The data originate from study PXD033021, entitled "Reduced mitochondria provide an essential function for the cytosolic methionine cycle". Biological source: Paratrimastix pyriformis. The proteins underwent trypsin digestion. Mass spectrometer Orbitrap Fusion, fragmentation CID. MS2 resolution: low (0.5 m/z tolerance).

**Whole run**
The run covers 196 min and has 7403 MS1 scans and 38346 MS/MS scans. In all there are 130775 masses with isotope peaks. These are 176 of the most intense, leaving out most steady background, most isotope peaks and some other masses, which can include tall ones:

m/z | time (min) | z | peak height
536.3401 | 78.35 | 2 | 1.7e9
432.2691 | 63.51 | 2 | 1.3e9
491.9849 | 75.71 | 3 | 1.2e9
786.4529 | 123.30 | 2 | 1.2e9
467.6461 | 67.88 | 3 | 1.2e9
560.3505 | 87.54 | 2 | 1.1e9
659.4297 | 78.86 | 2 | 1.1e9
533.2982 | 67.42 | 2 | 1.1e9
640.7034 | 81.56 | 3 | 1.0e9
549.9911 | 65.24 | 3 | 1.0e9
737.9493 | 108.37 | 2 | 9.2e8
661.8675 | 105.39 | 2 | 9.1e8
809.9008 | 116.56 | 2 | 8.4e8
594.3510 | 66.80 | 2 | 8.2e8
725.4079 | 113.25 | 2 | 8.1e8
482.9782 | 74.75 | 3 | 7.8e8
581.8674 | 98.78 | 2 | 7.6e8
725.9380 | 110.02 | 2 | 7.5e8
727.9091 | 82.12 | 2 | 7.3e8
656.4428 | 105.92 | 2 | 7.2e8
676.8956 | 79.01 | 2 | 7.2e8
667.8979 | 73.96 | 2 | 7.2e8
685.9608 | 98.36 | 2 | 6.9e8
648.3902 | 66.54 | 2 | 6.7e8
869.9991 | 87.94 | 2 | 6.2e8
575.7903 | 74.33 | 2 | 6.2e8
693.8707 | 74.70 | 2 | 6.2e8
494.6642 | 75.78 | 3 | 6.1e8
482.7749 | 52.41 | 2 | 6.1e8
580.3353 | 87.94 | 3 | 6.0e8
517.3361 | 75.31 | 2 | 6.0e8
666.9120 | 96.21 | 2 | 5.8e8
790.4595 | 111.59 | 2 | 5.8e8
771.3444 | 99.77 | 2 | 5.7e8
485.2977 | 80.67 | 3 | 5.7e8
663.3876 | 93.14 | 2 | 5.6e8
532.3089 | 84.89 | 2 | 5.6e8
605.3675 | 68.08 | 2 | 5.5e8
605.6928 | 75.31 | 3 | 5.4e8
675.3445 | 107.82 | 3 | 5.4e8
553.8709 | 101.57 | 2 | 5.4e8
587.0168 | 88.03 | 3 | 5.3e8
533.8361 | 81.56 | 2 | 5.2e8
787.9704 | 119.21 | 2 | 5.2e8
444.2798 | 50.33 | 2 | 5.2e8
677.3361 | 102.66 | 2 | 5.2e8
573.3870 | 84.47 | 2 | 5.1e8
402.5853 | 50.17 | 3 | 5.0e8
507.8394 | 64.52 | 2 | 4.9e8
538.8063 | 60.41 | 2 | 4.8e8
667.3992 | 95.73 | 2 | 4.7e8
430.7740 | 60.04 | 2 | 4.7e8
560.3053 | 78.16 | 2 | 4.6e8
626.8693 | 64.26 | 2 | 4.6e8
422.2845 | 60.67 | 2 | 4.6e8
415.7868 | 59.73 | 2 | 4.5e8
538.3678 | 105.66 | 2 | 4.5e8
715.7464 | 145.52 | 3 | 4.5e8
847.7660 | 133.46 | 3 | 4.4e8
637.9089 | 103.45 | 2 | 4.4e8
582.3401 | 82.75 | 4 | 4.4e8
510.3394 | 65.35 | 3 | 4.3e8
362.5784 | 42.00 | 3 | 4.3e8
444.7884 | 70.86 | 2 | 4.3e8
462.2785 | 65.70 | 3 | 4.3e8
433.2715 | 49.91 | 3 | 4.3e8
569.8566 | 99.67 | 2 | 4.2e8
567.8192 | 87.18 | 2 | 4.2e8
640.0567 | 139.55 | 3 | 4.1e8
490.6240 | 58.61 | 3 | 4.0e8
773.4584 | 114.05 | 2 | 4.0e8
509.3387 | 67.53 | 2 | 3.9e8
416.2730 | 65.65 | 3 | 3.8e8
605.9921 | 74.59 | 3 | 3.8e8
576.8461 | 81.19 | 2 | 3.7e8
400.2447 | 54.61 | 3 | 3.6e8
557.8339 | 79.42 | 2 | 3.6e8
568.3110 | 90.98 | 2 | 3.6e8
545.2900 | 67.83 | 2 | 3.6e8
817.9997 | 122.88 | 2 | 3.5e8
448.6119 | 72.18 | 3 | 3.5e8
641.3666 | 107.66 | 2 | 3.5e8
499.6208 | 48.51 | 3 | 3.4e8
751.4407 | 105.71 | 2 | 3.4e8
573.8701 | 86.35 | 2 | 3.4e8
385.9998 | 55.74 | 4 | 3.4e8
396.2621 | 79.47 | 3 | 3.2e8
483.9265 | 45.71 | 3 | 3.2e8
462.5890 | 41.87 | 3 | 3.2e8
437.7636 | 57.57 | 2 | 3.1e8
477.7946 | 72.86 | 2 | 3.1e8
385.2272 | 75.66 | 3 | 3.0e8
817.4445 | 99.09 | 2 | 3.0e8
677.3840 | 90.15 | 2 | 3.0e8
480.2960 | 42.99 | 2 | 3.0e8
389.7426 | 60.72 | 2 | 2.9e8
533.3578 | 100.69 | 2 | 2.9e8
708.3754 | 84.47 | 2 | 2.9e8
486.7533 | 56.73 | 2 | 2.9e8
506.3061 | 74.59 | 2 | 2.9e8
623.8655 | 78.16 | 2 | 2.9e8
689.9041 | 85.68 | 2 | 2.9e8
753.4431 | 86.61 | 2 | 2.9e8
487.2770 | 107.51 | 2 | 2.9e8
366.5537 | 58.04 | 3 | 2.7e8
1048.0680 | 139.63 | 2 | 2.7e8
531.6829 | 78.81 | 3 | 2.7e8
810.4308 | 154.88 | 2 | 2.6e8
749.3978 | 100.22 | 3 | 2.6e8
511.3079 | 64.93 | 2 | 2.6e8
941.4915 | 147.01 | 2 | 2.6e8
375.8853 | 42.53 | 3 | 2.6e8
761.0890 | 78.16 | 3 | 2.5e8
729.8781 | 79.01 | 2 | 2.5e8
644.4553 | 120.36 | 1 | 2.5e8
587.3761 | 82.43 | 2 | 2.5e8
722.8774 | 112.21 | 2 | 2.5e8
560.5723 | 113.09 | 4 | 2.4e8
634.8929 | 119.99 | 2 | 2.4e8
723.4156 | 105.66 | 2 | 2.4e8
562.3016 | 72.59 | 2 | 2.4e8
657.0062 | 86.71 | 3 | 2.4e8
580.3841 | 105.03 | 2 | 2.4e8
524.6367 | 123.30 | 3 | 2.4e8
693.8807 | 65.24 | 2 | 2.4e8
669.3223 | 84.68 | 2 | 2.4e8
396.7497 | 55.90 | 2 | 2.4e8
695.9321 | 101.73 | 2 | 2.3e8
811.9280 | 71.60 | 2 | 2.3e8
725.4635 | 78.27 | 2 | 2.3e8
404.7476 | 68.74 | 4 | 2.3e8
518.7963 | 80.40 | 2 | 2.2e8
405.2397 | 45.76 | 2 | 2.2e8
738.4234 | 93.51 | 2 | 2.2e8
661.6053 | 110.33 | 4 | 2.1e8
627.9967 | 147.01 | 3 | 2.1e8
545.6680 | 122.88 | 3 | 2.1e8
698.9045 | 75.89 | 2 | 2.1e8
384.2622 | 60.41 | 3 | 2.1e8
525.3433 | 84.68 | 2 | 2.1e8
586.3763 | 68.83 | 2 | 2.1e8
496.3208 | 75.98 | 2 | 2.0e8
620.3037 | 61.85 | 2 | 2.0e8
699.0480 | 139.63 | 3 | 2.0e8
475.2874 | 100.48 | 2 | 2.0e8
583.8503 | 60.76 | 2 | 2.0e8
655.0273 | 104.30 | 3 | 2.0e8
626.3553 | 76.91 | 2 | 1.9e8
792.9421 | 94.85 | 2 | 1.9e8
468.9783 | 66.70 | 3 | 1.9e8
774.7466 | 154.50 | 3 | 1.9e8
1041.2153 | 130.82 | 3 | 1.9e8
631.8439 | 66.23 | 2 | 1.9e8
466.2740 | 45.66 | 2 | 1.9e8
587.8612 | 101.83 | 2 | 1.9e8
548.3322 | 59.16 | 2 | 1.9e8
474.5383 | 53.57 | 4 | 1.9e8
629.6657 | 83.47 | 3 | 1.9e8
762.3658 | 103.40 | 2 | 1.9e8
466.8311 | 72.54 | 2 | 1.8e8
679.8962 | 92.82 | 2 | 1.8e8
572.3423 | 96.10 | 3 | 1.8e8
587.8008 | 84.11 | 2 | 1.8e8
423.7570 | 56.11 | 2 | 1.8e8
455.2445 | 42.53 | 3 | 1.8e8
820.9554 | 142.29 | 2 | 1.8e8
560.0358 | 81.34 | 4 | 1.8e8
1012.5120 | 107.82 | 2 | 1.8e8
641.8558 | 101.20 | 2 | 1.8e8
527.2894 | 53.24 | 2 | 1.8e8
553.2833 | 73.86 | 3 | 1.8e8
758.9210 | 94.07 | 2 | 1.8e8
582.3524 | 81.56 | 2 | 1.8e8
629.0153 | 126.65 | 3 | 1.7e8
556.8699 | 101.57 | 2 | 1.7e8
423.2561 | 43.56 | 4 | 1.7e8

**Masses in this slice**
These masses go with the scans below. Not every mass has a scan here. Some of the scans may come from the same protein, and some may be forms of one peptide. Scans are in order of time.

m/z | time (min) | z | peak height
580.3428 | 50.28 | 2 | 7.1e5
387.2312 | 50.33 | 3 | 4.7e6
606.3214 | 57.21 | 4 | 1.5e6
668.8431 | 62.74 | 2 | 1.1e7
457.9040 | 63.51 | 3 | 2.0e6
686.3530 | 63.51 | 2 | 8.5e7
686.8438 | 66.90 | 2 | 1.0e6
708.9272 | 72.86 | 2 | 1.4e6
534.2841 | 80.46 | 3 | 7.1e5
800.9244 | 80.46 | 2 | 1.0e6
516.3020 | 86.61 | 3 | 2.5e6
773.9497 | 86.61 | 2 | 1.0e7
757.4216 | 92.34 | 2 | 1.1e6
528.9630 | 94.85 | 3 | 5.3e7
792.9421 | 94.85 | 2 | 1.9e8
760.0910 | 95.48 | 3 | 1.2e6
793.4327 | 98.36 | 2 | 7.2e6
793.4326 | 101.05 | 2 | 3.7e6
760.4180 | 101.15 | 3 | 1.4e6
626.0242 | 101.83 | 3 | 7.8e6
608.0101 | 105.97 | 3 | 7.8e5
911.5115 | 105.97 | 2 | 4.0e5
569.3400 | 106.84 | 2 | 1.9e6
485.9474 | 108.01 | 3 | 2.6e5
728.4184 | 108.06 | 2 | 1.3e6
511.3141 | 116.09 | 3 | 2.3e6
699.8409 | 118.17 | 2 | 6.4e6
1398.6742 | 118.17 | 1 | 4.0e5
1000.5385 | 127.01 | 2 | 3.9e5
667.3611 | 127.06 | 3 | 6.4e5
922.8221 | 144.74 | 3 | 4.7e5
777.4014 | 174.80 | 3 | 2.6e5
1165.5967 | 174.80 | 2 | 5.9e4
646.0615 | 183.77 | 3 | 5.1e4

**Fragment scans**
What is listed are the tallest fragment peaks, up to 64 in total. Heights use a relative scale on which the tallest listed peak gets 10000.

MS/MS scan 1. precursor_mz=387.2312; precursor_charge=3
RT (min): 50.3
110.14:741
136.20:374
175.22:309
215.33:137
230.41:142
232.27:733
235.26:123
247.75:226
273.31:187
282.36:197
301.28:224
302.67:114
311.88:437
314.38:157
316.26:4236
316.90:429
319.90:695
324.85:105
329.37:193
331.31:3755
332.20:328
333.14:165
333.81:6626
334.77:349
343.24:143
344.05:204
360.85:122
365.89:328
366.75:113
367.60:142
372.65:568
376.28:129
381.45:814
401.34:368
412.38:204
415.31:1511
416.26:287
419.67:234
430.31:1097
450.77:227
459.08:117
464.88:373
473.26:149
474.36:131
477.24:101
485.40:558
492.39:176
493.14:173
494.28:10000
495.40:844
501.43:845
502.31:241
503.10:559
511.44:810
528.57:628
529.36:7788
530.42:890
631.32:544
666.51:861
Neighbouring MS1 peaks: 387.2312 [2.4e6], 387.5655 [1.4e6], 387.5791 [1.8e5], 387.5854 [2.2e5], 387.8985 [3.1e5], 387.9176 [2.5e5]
Potential peptides: {"(+229.16)-VTVHYVGR": 0.99}
Peaks accounted for: 110.14 is immonium H | 136.20 is immonium Y | 175.22 is y1 | 232.27 is y2 | 247.75 is y4++ | 301.28 is a1 | 316.26 is y5++ | 331.31 is y3 | 333.81 is b4++ | 365.89 is y6++ | 381.45 is precursor-H2O+++ | 412.38 is b2-H2O | 415.31 is b5++ | 430.31 is b2 | 464.88 is b6++ | 494.28 is y4 | 495.40 is y4 isotope | 501.43 is a3 | 511.44 is b3-H2O | 529.36 is b3 | 530.42 is b3 isotope | 631.32 is y5 | 666.51 is b4

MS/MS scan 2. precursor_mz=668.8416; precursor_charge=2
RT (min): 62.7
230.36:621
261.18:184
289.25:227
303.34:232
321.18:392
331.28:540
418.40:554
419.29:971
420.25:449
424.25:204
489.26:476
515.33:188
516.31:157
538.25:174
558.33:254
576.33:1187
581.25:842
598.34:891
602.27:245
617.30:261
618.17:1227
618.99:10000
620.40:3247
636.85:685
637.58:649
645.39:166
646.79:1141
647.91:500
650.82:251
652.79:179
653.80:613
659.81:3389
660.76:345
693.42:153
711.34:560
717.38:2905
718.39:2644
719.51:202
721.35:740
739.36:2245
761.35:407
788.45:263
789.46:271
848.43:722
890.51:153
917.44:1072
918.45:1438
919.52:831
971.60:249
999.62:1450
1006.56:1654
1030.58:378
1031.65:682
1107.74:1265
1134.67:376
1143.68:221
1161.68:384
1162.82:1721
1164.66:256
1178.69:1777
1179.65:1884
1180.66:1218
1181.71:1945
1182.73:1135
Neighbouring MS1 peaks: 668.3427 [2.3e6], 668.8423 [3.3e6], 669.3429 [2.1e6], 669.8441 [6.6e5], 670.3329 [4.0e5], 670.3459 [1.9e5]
Potential peptides: {"(+229.16)-TSASYPYYR": 0.99}
Peaks accounted for: 303.34 is a1 | 321.18 is y2-NH3 | 331.28 is b1 | 418.40 is b2 | 489.26 is b3 | 558.33 is b4-H2O | 576.33 is b4 | 581.25 is y4-NH3 | 598.34 is y4 | 659.81 is precursor-H2O++ | 721.35 is b5-H2O | 739.36 is b5 | 761.35 is y5 | 848.43 is y6 | 919.52 is y7 | 971.60 is a7 | 999.62 is b7 | 1006.56 is y8 | 1134.67 is a8

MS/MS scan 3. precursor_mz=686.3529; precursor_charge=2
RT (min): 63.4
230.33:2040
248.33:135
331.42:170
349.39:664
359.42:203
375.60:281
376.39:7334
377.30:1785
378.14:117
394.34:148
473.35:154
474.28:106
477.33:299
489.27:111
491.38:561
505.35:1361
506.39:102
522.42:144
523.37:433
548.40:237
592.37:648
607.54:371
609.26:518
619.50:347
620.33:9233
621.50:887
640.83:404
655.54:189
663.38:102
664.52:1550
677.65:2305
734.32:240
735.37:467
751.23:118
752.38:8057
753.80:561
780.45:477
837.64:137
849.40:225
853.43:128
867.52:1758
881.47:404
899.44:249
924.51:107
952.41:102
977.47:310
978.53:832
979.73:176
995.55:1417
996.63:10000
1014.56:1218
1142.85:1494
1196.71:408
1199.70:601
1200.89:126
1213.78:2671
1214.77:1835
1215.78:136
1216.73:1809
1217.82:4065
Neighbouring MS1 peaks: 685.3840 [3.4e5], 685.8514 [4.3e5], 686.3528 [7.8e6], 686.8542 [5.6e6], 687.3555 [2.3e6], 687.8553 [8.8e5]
Potential peptides: {"(+229.16)-FQDC(+57.02)TDK(+229.16)": 0.99}
Peaks accounted for: 349.39 is a1 | 359.42 is y1-NH3 | 376.39 is y1 | 377.30 is b1 | 378.14 is b1 isotope | 477.33 is a2 | 491.38 is y2 | 505.35 is b2 | 506.39 is b2 isotope | 620.33 is b3 | 621.50 is b3 isotope | 677.65 is precursor-H2O++ | 735.37 is y4-NH3 | 752.38 is y4 | 780.45 is b4 | 849.40 is y5-H2O | 867.52 is y5 | 881.47 is b5 | 977.47 is y6-H2O | 978.53 is y6-NH3 or b6-H2O | 995.55 is y6 | 996.63 is b6

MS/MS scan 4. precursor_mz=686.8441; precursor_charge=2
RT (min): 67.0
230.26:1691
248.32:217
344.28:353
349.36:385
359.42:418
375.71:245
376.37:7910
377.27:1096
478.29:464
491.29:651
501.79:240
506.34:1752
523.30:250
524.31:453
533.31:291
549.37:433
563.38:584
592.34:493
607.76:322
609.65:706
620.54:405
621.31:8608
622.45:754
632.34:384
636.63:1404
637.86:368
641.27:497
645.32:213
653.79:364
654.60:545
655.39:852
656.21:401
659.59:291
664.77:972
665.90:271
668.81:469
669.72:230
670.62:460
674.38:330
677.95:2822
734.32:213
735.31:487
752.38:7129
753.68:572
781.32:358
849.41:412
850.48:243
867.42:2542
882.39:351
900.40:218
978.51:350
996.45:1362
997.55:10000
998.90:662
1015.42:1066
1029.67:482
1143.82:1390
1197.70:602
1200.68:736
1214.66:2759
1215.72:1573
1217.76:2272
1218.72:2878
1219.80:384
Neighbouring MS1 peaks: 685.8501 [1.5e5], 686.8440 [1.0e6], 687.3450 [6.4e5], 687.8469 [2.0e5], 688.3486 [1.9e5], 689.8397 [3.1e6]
Compared with scan 3, the neutral mass is about 0.98 Da heavier. Shared peaks include scan 3's b1, y1, y2, y4 and y5.
Potential peptides: {"(+229.16)-FQ(+0.98)DC(+57.02)TDK(+229.16)": 0.99}
Peaks accounted for: 349.36 is a1 | 376.37 is y1 | 377.27 is b1 | 478.29 is a2 | 491.29 is y2 | 506.34 is b2 | 592.34 is y3 | 621.31 is b3 | 622.45 is b3 isotope | 677.95 is precursor-H2O++ | 734.32 is y4-H2O | 735.31 is y4-NH3 | 752.38 is y4 | 781.32 is b4 | 849.41 is y5-H2O | 867.42 is y5 | 882.39 is b5 | 978.51 is y6-H2O | 996.45 is y6 | 997.55 is b6

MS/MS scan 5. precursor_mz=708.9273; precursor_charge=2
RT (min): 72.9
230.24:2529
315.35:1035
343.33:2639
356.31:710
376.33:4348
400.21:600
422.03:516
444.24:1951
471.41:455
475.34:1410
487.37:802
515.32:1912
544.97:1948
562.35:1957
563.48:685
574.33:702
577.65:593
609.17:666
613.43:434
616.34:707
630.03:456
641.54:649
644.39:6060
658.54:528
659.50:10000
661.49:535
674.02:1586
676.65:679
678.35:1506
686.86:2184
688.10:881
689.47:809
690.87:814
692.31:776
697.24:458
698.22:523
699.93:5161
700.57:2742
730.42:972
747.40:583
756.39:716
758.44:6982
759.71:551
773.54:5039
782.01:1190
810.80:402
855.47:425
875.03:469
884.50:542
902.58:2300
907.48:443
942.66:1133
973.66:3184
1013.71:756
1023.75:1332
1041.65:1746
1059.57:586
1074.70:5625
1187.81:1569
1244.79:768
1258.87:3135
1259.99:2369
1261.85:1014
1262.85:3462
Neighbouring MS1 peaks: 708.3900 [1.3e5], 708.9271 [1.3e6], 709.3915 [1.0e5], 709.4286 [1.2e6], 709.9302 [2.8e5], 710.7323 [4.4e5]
Potential peptides: {"(+229.16)-LTAENPSVK(+229.16)": 0.99}
Peaks accounted for: 315.35 is a1 | 343.33 is b1 | 376.33 is y1 | 444.24 is b2 | 475.34 is y2 | 487.37 is a3 | 515.32 is b3 | 562.35 is y3 | 563.48 is y3 isotope | 616.34 is a4 | 641.54 is y4-H2O | 644.39 is b4 | 659.50 is y4 | 699.93 is precursor-H2O++ | 758.44 is b5 | 773.54 is y5 | 855.47 is b6 | 884.50 is y6-H2O | 902.58 is y6 | 942.66 is b7 | 973.66 is y7 | 1013.71 is a8 | 1041.65 is b8 | 1074.70 is y8

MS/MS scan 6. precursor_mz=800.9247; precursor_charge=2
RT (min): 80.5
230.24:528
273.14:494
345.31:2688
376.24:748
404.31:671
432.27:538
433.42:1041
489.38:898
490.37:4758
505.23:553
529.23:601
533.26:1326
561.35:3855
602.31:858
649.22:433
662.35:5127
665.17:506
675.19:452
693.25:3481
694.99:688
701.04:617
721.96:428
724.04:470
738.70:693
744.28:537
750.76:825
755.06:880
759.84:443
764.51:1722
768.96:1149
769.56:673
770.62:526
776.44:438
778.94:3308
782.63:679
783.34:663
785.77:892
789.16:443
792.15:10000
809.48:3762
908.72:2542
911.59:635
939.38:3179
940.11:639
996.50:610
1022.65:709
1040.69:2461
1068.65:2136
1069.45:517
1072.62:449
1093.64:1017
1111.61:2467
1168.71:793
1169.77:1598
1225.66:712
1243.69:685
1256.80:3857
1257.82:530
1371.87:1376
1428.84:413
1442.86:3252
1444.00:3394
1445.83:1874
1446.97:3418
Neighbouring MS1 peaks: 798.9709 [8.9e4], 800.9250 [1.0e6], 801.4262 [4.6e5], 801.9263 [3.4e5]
Potential peptides: {"(+229.16)-DSTC(+57.02)VFTAGGK(+229.16)": 0.99}
Peaks accounted for: 345.31 is b1 | 376.24 is y1 | 404.31 is a2 | 432.27 is b2 | 433.42 is y2 | 490.37 is y3 | 505.23 is a3 | 533.26 is b3 | 561.35 is y4 | 662.35 is y5 | 675.19 is b4-H2O | 693.25 is b4 | 764.51 is a5 | 792.15 is precursor-H2O++ | 809.48 is y6 | 908.72 is y7 | 911.59 is a6 | 939.38 is b6 | 1022.65 is b7-H2O | 1040.69 is b7 | 1068.65 is y8 | 1093.64 is b8-H2O | 1111.61 is b8 | 1168.71 is b9 | 1169.77 is y9 | 1225.66 is b10 | 1256.80 is y10 | 1257.82 is y10 isotope

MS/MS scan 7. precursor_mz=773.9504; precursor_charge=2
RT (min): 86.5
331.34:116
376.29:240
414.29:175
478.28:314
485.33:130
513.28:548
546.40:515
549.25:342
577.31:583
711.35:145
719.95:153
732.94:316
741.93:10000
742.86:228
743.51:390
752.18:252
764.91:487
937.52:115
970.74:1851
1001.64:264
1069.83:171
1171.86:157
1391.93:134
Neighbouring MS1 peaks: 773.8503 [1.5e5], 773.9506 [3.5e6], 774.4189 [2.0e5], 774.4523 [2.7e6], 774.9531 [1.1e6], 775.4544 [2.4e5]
Potential peptides: {"(+229.16)-TM(+15.99)VPTPEGLK(+229.16)": 0.99}
Peaks accounted for: 331.34 is b1 | 376.29 is y1 | 478.28 is b2 | 546.40 is y3 | 549.25 is a3 | 577.31 is b3 | 764.91 is precursor-H2O++ | 970.74 is y7 | 1001.64 is b7 | 1171.86 is b9

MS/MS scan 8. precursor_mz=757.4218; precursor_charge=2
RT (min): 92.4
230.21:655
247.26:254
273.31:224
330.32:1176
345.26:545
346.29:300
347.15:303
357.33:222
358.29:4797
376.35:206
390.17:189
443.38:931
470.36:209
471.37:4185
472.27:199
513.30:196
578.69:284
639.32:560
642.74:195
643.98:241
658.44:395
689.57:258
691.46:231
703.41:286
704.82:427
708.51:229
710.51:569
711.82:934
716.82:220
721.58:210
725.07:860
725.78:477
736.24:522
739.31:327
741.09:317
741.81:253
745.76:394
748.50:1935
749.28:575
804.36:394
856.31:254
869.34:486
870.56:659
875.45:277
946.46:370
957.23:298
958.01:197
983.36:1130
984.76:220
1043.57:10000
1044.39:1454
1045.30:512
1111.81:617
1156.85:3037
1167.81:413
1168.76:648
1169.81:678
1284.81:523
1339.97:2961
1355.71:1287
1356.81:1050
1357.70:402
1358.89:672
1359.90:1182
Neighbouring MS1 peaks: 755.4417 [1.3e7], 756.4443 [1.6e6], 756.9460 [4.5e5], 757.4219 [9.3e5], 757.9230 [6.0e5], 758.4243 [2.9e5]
Potential peptides: {"(+229.16)-QLPAAC(+57.02)IQIDR": 0.99}
Peaks accounted for: 273.31 is y2-NH3 | 330.32 is a1 | 358.29 is b1 | 443.38 is a2 | 471.37 is b2 | 472.27 is b2 isotope | 513.30 is y4-H2O | 639.32 is b4 | 710.51 is b5 | 748.50 is precursor-H2O++ | 804.36 is y6 | 870.56 is b6 | 875.45 is y7 | 946.46 is y8 | 983.36 is b7 | 1043.57 is y9 | 1044.39 is y9 isotope | 1111.81 is b8 | 1156.85 is y10 | 1339.97 is b10

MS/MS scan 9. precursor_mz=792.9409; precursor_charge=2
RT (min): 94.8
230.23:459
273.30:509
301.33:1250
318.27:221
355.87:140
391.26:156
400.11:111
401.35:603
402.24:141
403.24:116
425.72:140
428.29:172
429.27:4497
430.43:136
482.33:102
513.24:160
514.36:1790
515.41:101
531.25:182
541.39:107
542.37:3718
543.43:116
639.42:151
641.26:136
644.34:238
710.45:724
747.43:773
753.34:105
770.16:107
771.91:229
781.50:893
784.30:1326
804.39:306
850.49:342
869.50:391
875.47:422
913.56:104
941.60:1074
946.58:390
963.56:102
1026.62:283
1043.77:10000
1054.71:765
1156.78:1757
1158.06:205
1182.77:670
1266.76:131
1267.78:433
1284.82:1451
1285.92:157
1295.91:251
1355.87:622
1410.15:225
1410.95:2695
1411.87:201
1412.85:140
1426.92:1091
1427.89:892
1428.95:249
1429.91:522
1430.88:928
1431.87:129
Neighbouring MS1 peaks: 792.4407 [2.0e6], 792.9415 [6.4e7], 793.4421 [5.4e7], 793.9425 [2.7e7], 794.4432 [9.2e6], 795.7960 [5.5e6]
Against scan 8, this peptide measures about 71.04 Da heavier. Shared peaks include that scan's y6, y7, y8, y9 and y10. Moved by the same mass: scan 8's b1 to 429.27 (b2 here), b2 to 542.37 (b3 here), b4 to 710.45 (b5 here), b5 to 781.50 (b6 here), b6 to 941.60 (b7 here).
Potential peptides: {"(+229.16)-AQLPAAC(+57.02)IQIDR": 0.99}
Peaks accounted for: 301.33 is b1 | 401.35 is a2 | 429.27 is b2 | 430.43 is b2 isotope | 514.36 is a3 or y4-NH3 | 542.37 is b3 | 543.43 is b3 isotope | 644.34 is y5 | 710.45 is b5 | 781.50 is b6 | 784.30 is precursor-H2O++ | 804.39 is y6 | 875.47 is y7 | 941.60 is b7 | 946.58 is y8 | 1043.77 is y9 | 1054.71 is b8 | 1156.78 is y10 | 1182.77 is b9 | 1284.82 is y11 | 1285.92 is y11 isotope | 1295.91 is b10 | 1410.95 is b11 | 1411.87 is b11 isotope

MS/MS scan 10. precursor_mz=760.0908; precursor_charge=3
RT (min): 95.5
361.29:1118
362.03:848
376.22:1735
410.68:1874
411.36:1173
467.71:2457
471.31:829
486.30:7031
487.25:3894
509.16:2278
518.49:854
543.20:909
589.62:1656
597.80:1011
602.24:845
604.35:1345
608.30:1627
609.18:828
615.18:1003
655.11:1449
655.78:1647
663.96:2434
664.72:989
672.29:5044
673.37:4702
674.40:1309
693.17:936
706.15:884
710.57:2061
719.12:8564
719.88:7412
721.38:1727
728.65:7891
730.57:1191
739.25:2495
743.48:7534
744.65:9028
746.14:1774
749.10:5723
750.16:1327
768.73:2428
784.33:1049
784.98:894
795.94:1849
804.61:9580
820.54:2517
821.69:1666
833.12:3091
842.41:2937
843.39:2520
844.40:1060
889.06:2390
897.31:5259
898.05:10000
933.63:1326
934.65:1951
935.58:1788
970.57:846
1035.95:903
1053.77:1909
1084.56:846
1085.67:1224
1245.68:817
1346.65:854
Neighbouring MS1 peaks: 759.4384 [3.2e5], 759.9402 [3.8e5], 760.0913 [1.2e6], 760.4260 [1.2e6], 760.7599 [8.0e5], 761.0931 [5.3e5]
Potential peptides: {"(+229.16)-QIHIVLTC(+57.02)NQVAGEPTIR": 0.99}
Peaks accounted for: 361.29 is b4++ | 410.68 is b5++ | 471.31 is b2 | 486.30 is y4 | 543.20 is y10++ | 608.30 is b3 | 609.18 is b3 isotope | 615.18 is y5 | 655.11 is b9++ | 672.29 is y6 | 719.12 is b10++ | 721.38 is b4 | 743.48 is y7 | 768.73 is b11++ | 820.54 is b5 | 821.69 is b5 isotope | 842.41 is y8 | 897.31 is b14++ | 933.63 is b6 | 970.57 is y9 | 1084.56 is y10

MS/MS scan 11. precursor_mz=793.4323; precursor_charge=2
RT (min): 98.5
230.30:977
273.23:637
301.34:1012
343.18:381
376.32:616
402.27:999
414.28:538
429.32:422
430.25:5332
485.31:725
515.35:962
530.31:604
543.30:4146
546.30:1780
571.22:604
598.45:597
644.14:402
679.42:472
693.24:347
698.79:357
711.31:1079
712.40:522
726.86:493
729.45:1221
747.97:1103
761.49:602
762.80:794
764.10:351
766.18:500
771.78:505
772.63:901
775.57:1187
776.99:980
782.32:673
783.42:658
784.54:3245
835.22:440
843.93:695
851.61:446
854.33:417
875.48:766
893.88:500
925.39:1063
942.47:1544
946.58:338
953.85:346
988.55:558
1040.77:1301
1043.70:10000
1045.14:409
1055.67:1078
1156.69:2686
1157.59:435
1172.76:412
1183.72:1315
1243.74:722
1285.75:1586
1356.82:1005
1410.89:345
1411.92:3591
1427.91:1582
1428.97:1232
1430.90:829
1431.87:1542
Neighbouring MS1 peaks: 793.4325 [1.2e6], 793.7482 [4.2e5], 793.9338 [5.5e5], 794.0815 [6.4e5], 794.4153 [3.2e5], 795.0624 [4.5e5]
Relative to scan 9, the neutral mass is about 0.98 Da heavier. Recurring here: scan 9's b1, y7, y8, y9 and y10.
Potential peptides: {"(+229.16)-AQ(+0.98)LPAAC(+57.02)IQIDR": 0.99}
Peaks accounted for: 301.34 is b1 | 402.27 is a2 | 430.25 is b2 | 515.35 is a3 | 543.30 is b3 | 711.31 is b5 | 712.40 is b5 isotope | 784.54 is precursor-H2O++ | 875.48 is y7 | 942.47 is b7 | 946.58 is y8 | 1043.70 is y9 | 1055.67 is b8 | 1156.69 is y10 | 1157.59 is y10 isotope | 1183.72 is b9 | 1285.75 is y11 | 1411.92 is b11

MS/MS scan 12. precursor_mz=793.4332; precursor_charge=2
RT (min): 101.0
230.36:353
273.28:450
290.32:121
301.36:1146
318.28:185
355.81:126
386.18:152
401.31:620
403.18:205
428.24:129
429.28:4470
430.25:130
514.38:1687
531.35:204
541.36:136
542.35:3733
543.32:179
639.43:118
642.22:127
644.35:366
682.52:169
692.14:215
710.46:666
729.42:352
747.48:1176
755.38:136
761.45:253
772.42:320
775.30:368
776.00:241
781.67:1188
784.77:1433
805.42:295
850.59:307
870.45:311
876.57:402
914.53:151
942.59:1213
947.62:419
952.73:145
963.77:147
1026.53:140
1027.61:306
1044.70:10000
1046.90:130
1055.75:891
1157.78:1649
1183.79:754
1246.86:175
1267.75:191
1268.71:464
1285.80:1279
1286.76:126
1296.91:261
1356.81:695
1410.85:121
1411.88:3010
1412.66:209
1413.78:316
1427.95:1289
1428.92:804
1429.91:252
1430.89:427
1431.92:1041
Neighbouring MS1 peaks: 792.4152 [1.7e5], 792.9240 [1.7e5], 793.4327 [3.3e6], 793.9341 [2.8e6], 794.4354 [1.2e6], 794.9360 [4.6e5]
Potential peptides: unidentified

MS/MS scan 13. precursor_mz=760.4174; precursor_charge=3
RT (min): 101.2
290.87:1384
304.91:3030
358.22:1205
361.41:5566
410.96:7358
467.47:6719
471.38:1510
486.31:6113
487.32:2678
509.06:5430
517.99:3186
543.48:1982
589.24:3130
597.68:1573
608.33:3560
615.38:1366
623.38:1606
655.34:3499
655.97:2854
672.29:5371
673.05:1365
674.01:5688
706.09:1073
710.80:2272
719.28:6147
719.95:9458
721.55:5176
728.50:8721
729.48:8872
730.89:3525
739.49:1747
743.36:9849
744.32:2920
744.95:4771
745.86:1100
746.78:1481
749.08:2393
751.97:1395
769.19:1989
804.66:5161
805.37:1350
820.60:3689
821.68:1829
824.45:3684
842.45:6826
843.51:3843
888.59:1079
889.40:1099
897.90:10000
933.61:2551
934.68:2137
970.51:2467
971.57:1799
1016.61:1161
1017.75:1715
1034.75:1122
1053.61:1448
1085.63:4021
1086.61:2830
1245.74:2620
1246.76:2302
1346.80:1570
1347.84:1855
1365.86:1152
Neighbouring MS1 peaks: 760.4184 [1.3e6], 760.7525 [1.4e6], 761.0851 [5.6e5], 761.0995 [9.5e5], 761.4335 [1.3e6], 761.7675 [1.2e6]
Compared with scan 10, the neutral mass is about 0.98 Da heavier. Recurring here: that scan's b11++, y4, y5, y6, y7, y8, y9 and y10++.
Potential peptides: {"(+229.16)-QIHIVLTC(+57.02)N(+0.98)QVAGEPTIR": 0.80, "(+229.16)-QIHIVLTC(+57.02)NQ(+0.98)VAGEPTIR": 0.20}
Localization is not certain.
Peaks accounted for (best match): 304.91 is b3++ | 358.22 is b1 | 361.41 is b4++ | 410.96 is b5++ | 467.47 is b6++ | 471.38 is b2 | 486.31 is y4 | 487.32 is y4 isotope | 517.99 is b7++ | 543.48 is y10++ | 608.33 is b3 | 615.38 is y5 | 623.38 is y11++ | 655.34 is b9++ | 672.29 is y6 | 674.01 is y12++ | 719.28 is b10++ | 721.55 is b4 or y13-H2O++ | 743.36 is y7 | 744.32 is y7 isotope | 769.19 is b11++ | 804.66 is b12++ | 820.60 is b5 | 821.68 is b5 isotope | 842.45 is y8 | 843.51 is y8 isotope | 888.59 is b14-H2O++ | 897.90 is b14++ | 933.61 is b6 | 970.51 is y9 | 971.57 is y9 isotope | 1016.61 is b7-H2O | 1034.75 is b7 | 1085.63 is y10 | 1086.61 is y10 isotope

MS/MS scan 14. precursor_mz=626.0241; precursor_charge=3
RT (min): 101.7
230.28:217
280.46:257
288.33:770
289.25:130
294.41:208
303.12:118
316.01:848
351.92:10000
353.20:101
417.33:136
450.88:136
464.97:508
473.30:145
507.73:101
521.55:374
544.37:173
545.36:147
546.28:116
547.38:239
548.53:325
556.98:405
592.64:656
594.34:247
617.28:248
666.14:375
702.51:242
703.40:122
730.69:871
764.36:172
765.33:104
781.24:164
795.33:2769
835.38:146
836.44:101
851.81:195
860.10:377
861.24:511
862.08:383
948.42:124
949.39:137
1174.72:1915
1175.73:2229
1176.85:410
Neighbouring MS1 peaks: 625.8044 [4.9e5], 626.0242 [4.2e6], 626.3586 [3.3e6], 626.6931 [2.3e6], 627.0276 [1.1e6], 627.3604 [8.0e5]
Potential peptides: {"(+229.16)-K(+229.16)DPELAAFEELR": 0.99}
Peaks accounted for: 288.33 is y2 | 294.41 is b1++ | 351.92 is b2++ | 464.97 is b4++ | 521.55 is b5++ | 556.98 is b6++ | 592.64 is b7++ | 666.14 is b8++ | 702.51 is b2 | 703.40 is b2 isotope | 730.69 is b9++ | 795.33 is b10++ | 1174.72 is y10

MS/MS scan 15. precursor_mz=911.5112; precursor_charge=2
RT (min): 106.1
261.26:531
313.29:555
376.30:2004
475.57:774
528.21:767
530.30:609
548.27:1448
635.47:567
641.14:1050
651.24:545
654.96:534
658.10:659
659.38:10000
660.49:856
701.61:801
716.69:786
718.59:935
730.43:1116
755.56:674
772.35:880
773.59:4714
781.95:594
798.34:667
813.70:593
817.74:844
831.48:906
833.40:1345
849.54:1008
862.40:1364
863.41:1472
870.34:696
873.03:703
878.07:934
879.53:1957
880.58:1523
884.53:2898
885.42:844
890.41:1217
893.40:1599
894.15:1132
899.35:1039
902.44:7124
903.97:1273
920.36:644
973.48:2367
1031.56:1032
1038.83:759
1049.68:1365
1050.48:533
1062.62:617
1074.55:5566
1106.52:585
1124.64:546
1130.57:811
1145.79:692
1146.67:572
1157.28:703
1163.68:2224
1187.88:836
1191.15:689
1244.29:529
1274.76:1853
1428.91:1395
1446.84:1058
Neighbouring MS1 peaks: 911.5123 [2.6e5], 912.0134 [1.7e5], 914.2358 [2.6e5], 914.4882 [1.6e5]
Compared with scan 5, this peptide measures about 405.17 Da heavier. Shared peaks include scan 5's y1, y2, y4, y5, y7 and y8. Moved by the same mass: scan 5's b2 to 849.54 (b8 here), b3 to 920.36 (b9 here), b4 to 1049.68 (b10 here), b5 to 1163.68 (b11 here), b8 to 1446.84 (b14 here).
Potential peptides: {"YVTLASLTAENPSVK(+229.16)": 0.99}
Peaks accounted for: 376.30 is y1 | 475.57 is y2 | 530.30 is b5-H2O | 548.27 is b5 | 635.47 is b6 | 659.38 is y4 | 660.49 is y4 isotope | 730.43 is b7-H2O | 755.56 is y5-H2O | 773.59 is y5 | 831.48 is b8-H2O | 849.54 is b8 | 884.53 is y6-H2O | 885.42 is y6-H2O isotope | 920.36 is b9 | 973.48 is y7 | 1031.56 is b10-H2O | 1049.68 is b10 | 1074.55 is y8 | 1145.79 is b11-H2O | 1163.68 is b11 | 1187.88 is y9 | 1274.76 is y10 | 1446.84 is b14

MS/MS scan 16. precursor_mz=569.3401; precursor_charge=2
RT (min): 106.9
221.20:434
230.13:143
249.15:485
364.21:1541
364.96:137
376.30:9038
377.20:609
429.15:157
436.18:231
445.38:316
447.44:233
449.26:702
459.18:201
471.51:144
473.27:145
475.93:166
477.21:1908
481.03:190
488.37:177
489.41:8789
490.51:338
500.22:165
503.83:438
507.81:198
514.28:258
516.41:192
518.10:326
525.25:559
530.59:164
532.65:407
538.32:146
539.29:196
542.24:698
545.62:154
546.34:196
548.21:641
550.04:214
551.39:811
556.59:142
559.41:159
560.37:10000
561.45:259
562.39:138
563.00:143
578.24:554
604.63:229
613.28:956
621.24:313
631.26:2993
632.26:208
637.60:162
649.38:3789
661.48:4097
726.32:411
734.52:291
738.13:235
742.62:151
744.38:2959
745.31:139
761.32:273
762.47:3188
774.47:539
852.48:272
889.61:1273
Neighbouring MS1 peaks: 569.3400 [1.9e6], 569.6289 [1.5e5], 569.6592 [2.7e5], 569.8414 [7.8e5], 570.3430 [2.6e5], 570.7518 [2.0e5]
Potential peptides: {"TFDLTALK(+229.16)": 0.99}
Peaks accounted for: 221.20 is a2 | 249.15 is b2 | 364.21 is b3 | 376.30 is y1 | 377.20 is y1 isotope | 445.38 is y6++ | 449.26 is a4 | 459.18 is b4-H2O | 477.21 is b4 | 489.41 is y2 | 490.51 is y2 isotope | 578.24 is b5 | 631.26 is b6-H2O | 632.26 is b6-H2O isotope | 649.38 is b6 | 661.48 is y4 | 744.38 is b7-H2O | 745.31 is b7-H2O isotope | 762.47 is b7 | 774.47 is y5 | 889.61 is y6

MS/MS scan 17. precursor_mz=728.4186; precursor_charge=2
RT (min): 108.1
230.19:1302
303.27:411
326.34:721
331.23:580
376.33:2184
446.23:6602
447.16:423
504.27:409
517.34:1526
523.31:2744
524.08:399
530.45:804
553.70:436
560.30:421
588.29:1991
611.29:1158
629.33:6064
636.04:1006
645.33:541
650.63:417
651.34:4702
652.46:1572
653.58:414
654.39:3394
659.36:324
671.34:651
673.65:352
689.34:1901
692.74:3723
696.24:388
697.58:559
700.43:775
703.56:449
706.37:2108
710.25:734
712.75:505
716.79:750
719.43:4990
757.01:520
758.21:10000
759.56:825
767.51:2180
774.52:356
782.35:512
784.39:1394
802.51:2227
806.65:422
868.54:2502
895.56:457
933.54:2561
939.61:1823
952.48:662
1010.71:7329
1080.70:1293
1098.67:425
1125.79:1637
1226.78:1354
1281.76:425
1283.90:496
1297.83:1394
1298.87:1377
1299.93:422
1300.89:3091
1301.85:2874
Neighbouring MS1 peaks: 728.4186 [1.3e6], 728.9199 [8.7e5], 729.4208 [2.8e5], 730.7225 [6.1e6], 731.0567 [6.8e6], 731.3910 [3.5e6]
Potential peptides: {"(+229.16)-TDAATLMFK(+229.16)": 0.99}
Peaks accounted for: 303.27 is a1 | 331.23 is b1 | 376.33 is y1 | 446.23 is b2 | 447.16 is b2 isotope | 517.34 is b3 | 523.31 is y2 | 560.30 is a4 | 588.29 is b4 | 654.39 is y3 | 671.34 is b5-H2O | 689.34 is b5 | 719.43 is precursor-H2O++ | 767.51 is y4 | 774.52 is a6 | 784.39 is b6-H2O | 802.51 is b6 | 868.54 is y5 | 933.54 is b7 | 939.61 is y6 | 1010.71 is y7 | 1080.70 is b8 | 1125.79 is y8

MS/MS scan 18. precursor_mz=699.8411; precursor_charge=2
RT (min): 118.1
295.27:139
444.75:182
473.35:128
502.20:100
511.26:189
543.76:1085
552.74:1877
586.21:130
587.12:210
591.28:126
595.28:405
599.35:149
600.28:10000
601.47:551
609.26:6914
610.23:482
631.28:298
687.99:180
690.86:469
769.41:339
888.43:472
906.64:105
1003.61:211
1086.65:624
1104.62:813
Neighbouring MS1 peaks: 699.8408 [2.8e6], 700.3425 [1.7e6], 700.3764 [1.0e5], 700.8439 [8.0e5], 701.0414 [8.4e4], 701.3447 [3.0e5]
Potential peptides: {"(+229.16)-NTGEAWDTIY": 0.90}
Peaks accounted for: 295.27 is y2 | 511.26 is y4 | 631.28 is b4 | 690.86 is precursor-H2O++ | 888.43 is b6 | 1003.61 is b7 | 1086.65 is b8-H2O | 1104.62 is b8

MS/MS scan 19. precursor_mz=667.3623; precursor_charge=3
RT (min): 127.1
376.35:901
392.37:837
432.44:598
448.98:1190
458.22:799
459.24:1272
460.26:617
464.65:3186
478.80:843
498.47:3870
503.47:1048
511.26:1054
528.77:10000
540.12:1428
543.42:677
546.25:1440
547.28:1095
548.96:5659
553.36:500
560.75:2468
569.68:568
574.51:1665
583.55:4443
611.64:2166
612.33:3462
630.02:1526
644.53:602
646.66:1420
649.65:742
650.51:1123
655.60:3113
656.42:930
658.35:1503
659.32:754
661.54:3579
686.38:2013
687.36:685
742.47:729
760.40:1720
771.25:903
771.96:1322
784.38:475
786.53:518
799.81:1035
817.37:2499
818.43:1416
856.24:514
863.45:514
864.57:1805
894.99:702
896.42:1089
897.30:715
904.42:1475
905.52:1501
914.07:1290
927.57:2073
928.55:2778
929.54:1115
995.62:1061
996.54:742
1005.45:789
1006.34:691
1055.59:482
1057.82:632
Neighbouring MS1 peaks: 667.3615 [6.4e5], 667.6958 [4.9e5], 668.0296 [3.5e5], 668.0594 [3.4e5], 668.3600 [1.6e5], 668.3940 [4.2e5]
Potential peptides: {"(+229.16)-DIPMPLVTSGVDSGNLR": 0.99}
Peaks accounted for: 458.22 is b2 | 459.24 is y4 | 498.47 is b7++ | 503.47 is y10++ | 546.25 is y5 | 548.96 is b8++ | 583.55 is b9-H2O++ | 658.35 is a4 or y13++ | 686.38 is b4 | 687.36 is b4 isotope | 742.47 is y7-H2O | 760.40 is y7 | 817.37 is y8 | 818.43 is y8 isotope | 896.42 is b6 | 897.30 is b6 isotope | 904.42 is y9 | 995.62 is b7 | 996.54 is b7 isotope | 1005.45 is y10

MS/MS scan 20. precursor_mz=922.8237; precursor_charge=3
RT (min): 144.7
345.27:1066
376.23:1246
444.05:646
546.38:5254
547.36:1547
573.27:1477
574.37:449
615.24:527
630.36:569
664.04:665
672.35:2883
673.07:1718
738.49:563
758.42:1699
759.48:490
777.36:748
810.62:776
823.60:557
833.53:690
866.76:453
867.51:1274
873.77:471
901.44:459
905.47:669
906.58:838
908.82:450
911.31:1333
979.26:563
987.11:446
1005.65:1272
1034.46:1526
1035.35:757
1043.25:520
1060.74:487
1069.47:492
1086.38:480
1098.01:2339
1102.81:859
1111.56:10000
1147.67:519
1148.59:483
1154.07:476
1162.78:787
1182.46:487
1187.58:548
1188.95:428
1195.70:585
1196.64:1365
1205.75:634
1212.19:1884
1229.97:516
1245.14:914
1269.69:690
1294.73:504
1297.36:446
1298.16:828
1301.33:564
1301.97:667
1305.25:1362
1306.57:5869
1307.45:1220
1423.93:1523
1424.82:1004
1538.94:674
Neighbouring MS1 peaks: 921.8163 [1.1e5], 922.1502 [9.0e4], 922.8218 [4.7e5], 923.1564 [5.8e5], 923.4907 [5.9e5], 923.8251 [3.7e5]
Potential peptides: {"(+229.16)-DVEGFQELFENPAFRPDGLK(+229.16)": 0.99}
Peaks accounted for: 345.27 is b1 | 376.23 is y1 | 546.38 is y3 | 547.36 is y3 isotope | 573.27 is b3 | 574.37 is b3 isotope | 630.36 is b4 | 672.35 is y10++ | 758.42 is y5 | 759.48 is y5 isotope | 777.36 is b5 | 810.62 is y12++ | 905.47 is b6 | 1034.46 is b7 | 1035.35 is b7 isotope | 1098.01 is y17++ | 1147.67 is b8 | 1294.73 is b9

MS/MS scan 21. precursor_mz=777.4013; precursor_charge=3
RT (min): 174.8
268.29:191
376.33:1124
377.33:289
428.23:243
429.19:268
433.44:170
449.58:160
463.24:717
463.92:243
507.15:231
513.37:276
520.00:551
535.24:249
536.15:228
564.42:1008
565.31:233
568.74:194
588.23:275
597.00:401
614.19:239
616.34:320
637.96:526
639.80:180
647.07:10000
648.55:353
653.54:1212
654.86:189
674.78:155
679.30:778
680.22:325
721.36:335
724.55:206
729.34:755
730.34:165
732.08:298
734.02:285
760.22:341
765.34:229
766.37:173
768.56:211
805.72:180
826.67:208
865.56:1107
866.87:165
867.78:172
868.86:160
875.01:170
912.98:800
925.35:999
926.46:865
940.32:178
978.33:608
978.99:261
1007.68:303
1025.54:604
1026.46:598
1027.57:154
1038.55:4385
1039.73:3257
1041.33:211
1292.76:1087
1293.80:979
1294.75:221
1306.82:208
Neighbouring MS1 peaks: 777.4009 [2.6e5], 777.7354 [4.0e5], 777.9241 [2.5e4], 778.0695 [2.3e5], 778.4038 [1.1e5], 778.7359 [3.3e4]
Potential peptides: {"(+229.16)-SAFWFGLPGLC(+57.02)WDGMK(+229.16)": 0.99}
Peaks accounted for: 376.33 is y1 | 377.33 is y1 isotope | 513.37 is y6++ | 535.24 is b3 | 564.42 is y3 | 565.31 is y3 isotope | 597.00 is b9++ | 647.07 is y9++ | 653.54 is b10++ | 679.30 is y4 | 680.22 is y4 isotope | 721.36 is b4 | 724.55 is b11-H2O++ | 732.08 is y11++ | 826.67 is b12++ | 865.56 is y5 | 925.35 is b6 | 1025.54 is y6 | 1038.55 is b7 | 1039.73 is b7 isotope | 1292.76 is y9 | 1293.80 is y9 isotope

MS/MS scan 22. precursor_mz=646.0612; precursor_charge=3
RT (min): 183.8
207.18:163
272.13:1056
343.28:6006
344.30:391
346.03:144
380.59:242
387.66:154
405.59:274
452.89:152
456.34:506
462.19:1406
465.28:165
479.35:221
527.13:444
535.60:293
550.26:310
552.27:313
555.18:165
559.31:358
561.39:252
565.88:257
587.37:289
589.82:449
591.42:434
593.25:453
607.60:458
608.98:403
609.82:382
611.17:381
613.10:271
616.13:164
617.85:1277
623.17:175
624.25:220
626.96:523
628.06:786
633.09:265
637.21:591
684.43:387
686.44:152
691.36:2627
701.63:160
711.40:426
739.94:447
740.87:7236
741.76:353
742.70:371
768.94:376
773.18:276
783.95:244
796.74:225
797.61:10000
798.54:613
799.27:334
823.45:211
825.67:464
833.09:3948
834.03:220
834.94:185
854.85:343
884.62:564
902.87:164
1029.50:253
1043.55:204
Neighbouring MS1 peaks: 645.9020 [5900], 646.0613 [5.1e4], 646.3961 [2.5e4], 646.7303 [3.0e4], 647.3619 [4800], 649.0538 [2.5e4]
Potential peptides: {"(+229.16)-TPALVVLESLEVLAPR": 0.99}
Peaks accounted for: 272.13 is y2 | 343.28 is y3 | 456.34 is y4 | 462.19 is b7++ | 617.85 is b10-H2O++ | 626.96 is b10++ | 684.43 is y6 | 691.36 is b11++ | 711.40 is b5 | 740.87 is b12++ | 797.61 is y7 or b13++ | 833.09 is b14++ | 884.62 is y8

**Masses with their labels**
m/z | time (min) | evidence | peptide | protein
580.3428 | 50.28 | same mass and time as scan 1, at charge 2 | (+229.16)-VTVHYVGR | peptidylprolyl isomerase (A0ABQ8USL5)
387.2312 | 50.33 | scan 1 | (+229.16)-VTVHYVGR | peptidylprolyl isomerase (A0ABQ8USL5)
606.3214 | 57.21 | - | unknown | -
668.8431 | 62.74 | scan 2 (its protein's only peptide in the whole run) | (+229.16)-TSASYPYYR | Uncharacterized protein (A0ABQ8UU19) (rests on one peptide)
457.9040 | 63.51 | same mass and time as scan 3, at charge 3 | (+229.16)-FQDC(+57.02)TDK(+229.16) | Autophagy-related protein 27 (A0ABQ8UKJ7)
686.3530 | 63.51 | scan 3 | (+229.16)-FQDC(+57.02)TDK(+229.16) | Autophagy-related protein 27 (A0ABQ8UKJ7)
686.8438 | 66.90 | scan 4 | (+229.16)-FQ(+0.98)DC(+57.02)TDK(+229.16) | Autophagy-related protein 27 (A0ABQ8UKJ7)
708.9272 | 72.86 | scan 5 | (+229.16)-LTAENPSVK(+229.16) | peptidylprolyl isomerase (A0ABQ8USL5)
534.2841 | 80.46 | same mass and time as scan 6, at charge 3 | (+229.16)-DSTC(+57.02)VFTAGGK(+229.16) | Autophagy-related protein 27 (A0ABQ8UKJ7)
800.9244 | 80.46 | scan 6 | (+229.16)-DSTC(+57.02)VFTAGGK(+229.16) | Autophagy-related protein 27 (A0ABQ8UKJ7)
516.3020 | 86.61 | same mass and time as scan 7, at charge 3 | (+229.16)-TM(+15.99)VPTPEGLK(+229.16) | Thioredoxin peroxidase (A0ABQ8UD85)
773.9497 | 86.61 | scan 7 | (+229.16)-TM(+15.99)VPTPEGLK(+229.16) | Thioredoxin peroxidase (A0ABQ8UD85)
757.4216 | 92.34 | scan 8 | (+229.16)-QLPAAC(+57.02)IQIDR | Autophagy-related protein 27 (A0ABQ8UKJ7)
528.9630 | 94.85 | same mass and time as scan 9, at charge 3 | (+229.16)-AQLPAAC(+57.02)IQIDR | Autophagy-related protein 27 (A0ABQ8UKJ7)
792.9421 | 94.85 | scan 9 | (+229.16)-AQLPAAC(+57.02)IQIDR | Autophagy-related protein 27 (A0ABQ8UKJ7)
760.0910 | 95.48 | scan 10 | (+229.16)-QIHIVLTC(+57.02)NQVAGEPTIR | Autophagy-related protein 27 (A0ABQ8UKJ7)
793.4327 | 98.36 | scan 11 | (+229.16)-AQ(+0.98)LPAAC(+57.02)IQIDR | Autophagy-related protein 27 (A0ABQ8UKJ7)
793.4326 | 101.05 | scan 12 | unknown | -
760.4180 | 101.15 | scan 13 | (+229.16)-QIHIVLTC(+57.02)N(+0.98)QVAGEPTIR (site uncertain) | Autophagy-related protein 27 (A0ABQ8UKJ7)
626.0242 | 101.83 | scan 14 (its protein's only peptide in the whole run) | (+229.16)-K(+229.16)DPELAAFEELR | Translation machinery-associated protein 16 (A0ABQ8URM7) (rests on one peptide)
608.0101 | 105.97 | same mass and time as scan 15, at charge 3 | YVTLASLTAENPSVK(+229.16) | peptidylprolyl isomerase (A0ABQ8USL5)
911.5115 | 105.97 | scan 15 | YVTLASLTAENPSVK(+229.16) | peptidylprolyl isomerase (A0ABQ8USL5)
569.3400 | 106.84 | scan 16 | TFDLTALK(+229.16) | Autophagy-related protein 27 (A0ABQ8UKJ7)
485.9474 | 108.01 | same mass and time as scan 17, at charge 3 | (+229.16)-TDAATLMFK(+229.16) | peptidylprolyl isomerase (A0ABQ8USL5)
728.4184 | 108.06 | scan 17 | (+229.16)-TDAATLMFK(+229.16) | peptidylprolyl isomerase (A0ABQ8USL5)
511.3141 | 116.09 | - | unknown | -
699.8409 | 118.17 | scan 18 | (+229.16)-NTGEAWDTIY | Autophagy-related protein 27 (A0ABQ8UKJ7)
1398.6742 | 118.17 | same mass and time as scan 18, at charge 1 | (+229.16)-NTGEAWDTIY | Autophagy-related protein 27 (A0ABQ8UKJ7)
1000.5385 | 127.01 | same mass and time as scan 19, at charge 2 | (+229.16)-DIPMPLVTSGVDSGNLR | Elongator complex protein 3 (A0ABQ8UII1)
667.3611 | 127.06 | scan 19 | (+229.16)-DIPMPLVTSGVDSGNLR | Elongator complex protein 3 (A0ABQ8UII1)
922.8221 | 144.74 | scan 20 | (+229.16)-DVEGFQELFENPAFRPDGLK(+229.16) | Elongator complex protein 3 (A0ABQ8UII1)
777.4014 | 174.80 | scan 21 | (+229.16)-SAFWFGLPGLC(+57.02)WDGMK(+229.16) | Autophagy-related protein 27 (A0ABQ8UKJ7)
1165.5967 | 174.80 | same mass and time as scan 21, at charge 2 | (+229.16)-SAFWFGLPGLC(+57.02)WDGMK(+229.16) | Autophagy-related protein 27 (A0ABQ8UKJ7)
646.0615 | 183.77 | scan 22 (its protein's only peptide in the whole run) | (+229.16)-TPALVVLESLEVLAPR | ATPase AAA (A0ABQ8UMR3) (rests on one peptide)

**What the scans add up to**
- Scans 1, 5, 15 and 17: 4 peptides of peptidylprolyl isomerase (PAPYR_4128, A0ABQ8USL5). These scans cover residues 286-294, 301-315 and 576-583 of its 656 residues.
- Scans 3, 4, 6, 8, 9, 10, 11, 13, 16, 18 and 21: 8 peptides of Autophagy-related protein 27 (PAPYR_4120, A0ABQ8UKJ7). These scans cover residues 17-35, 37-46, 72-90, 133-150 and 216-231 of its 250 residues.
- Scans 19 and 20: 2 peptides of Elongator complex protein 3 (PAPYR_5093, A0ABQ8UII1). These scans cover residues 270-289 and 341-357 of its 591 residues.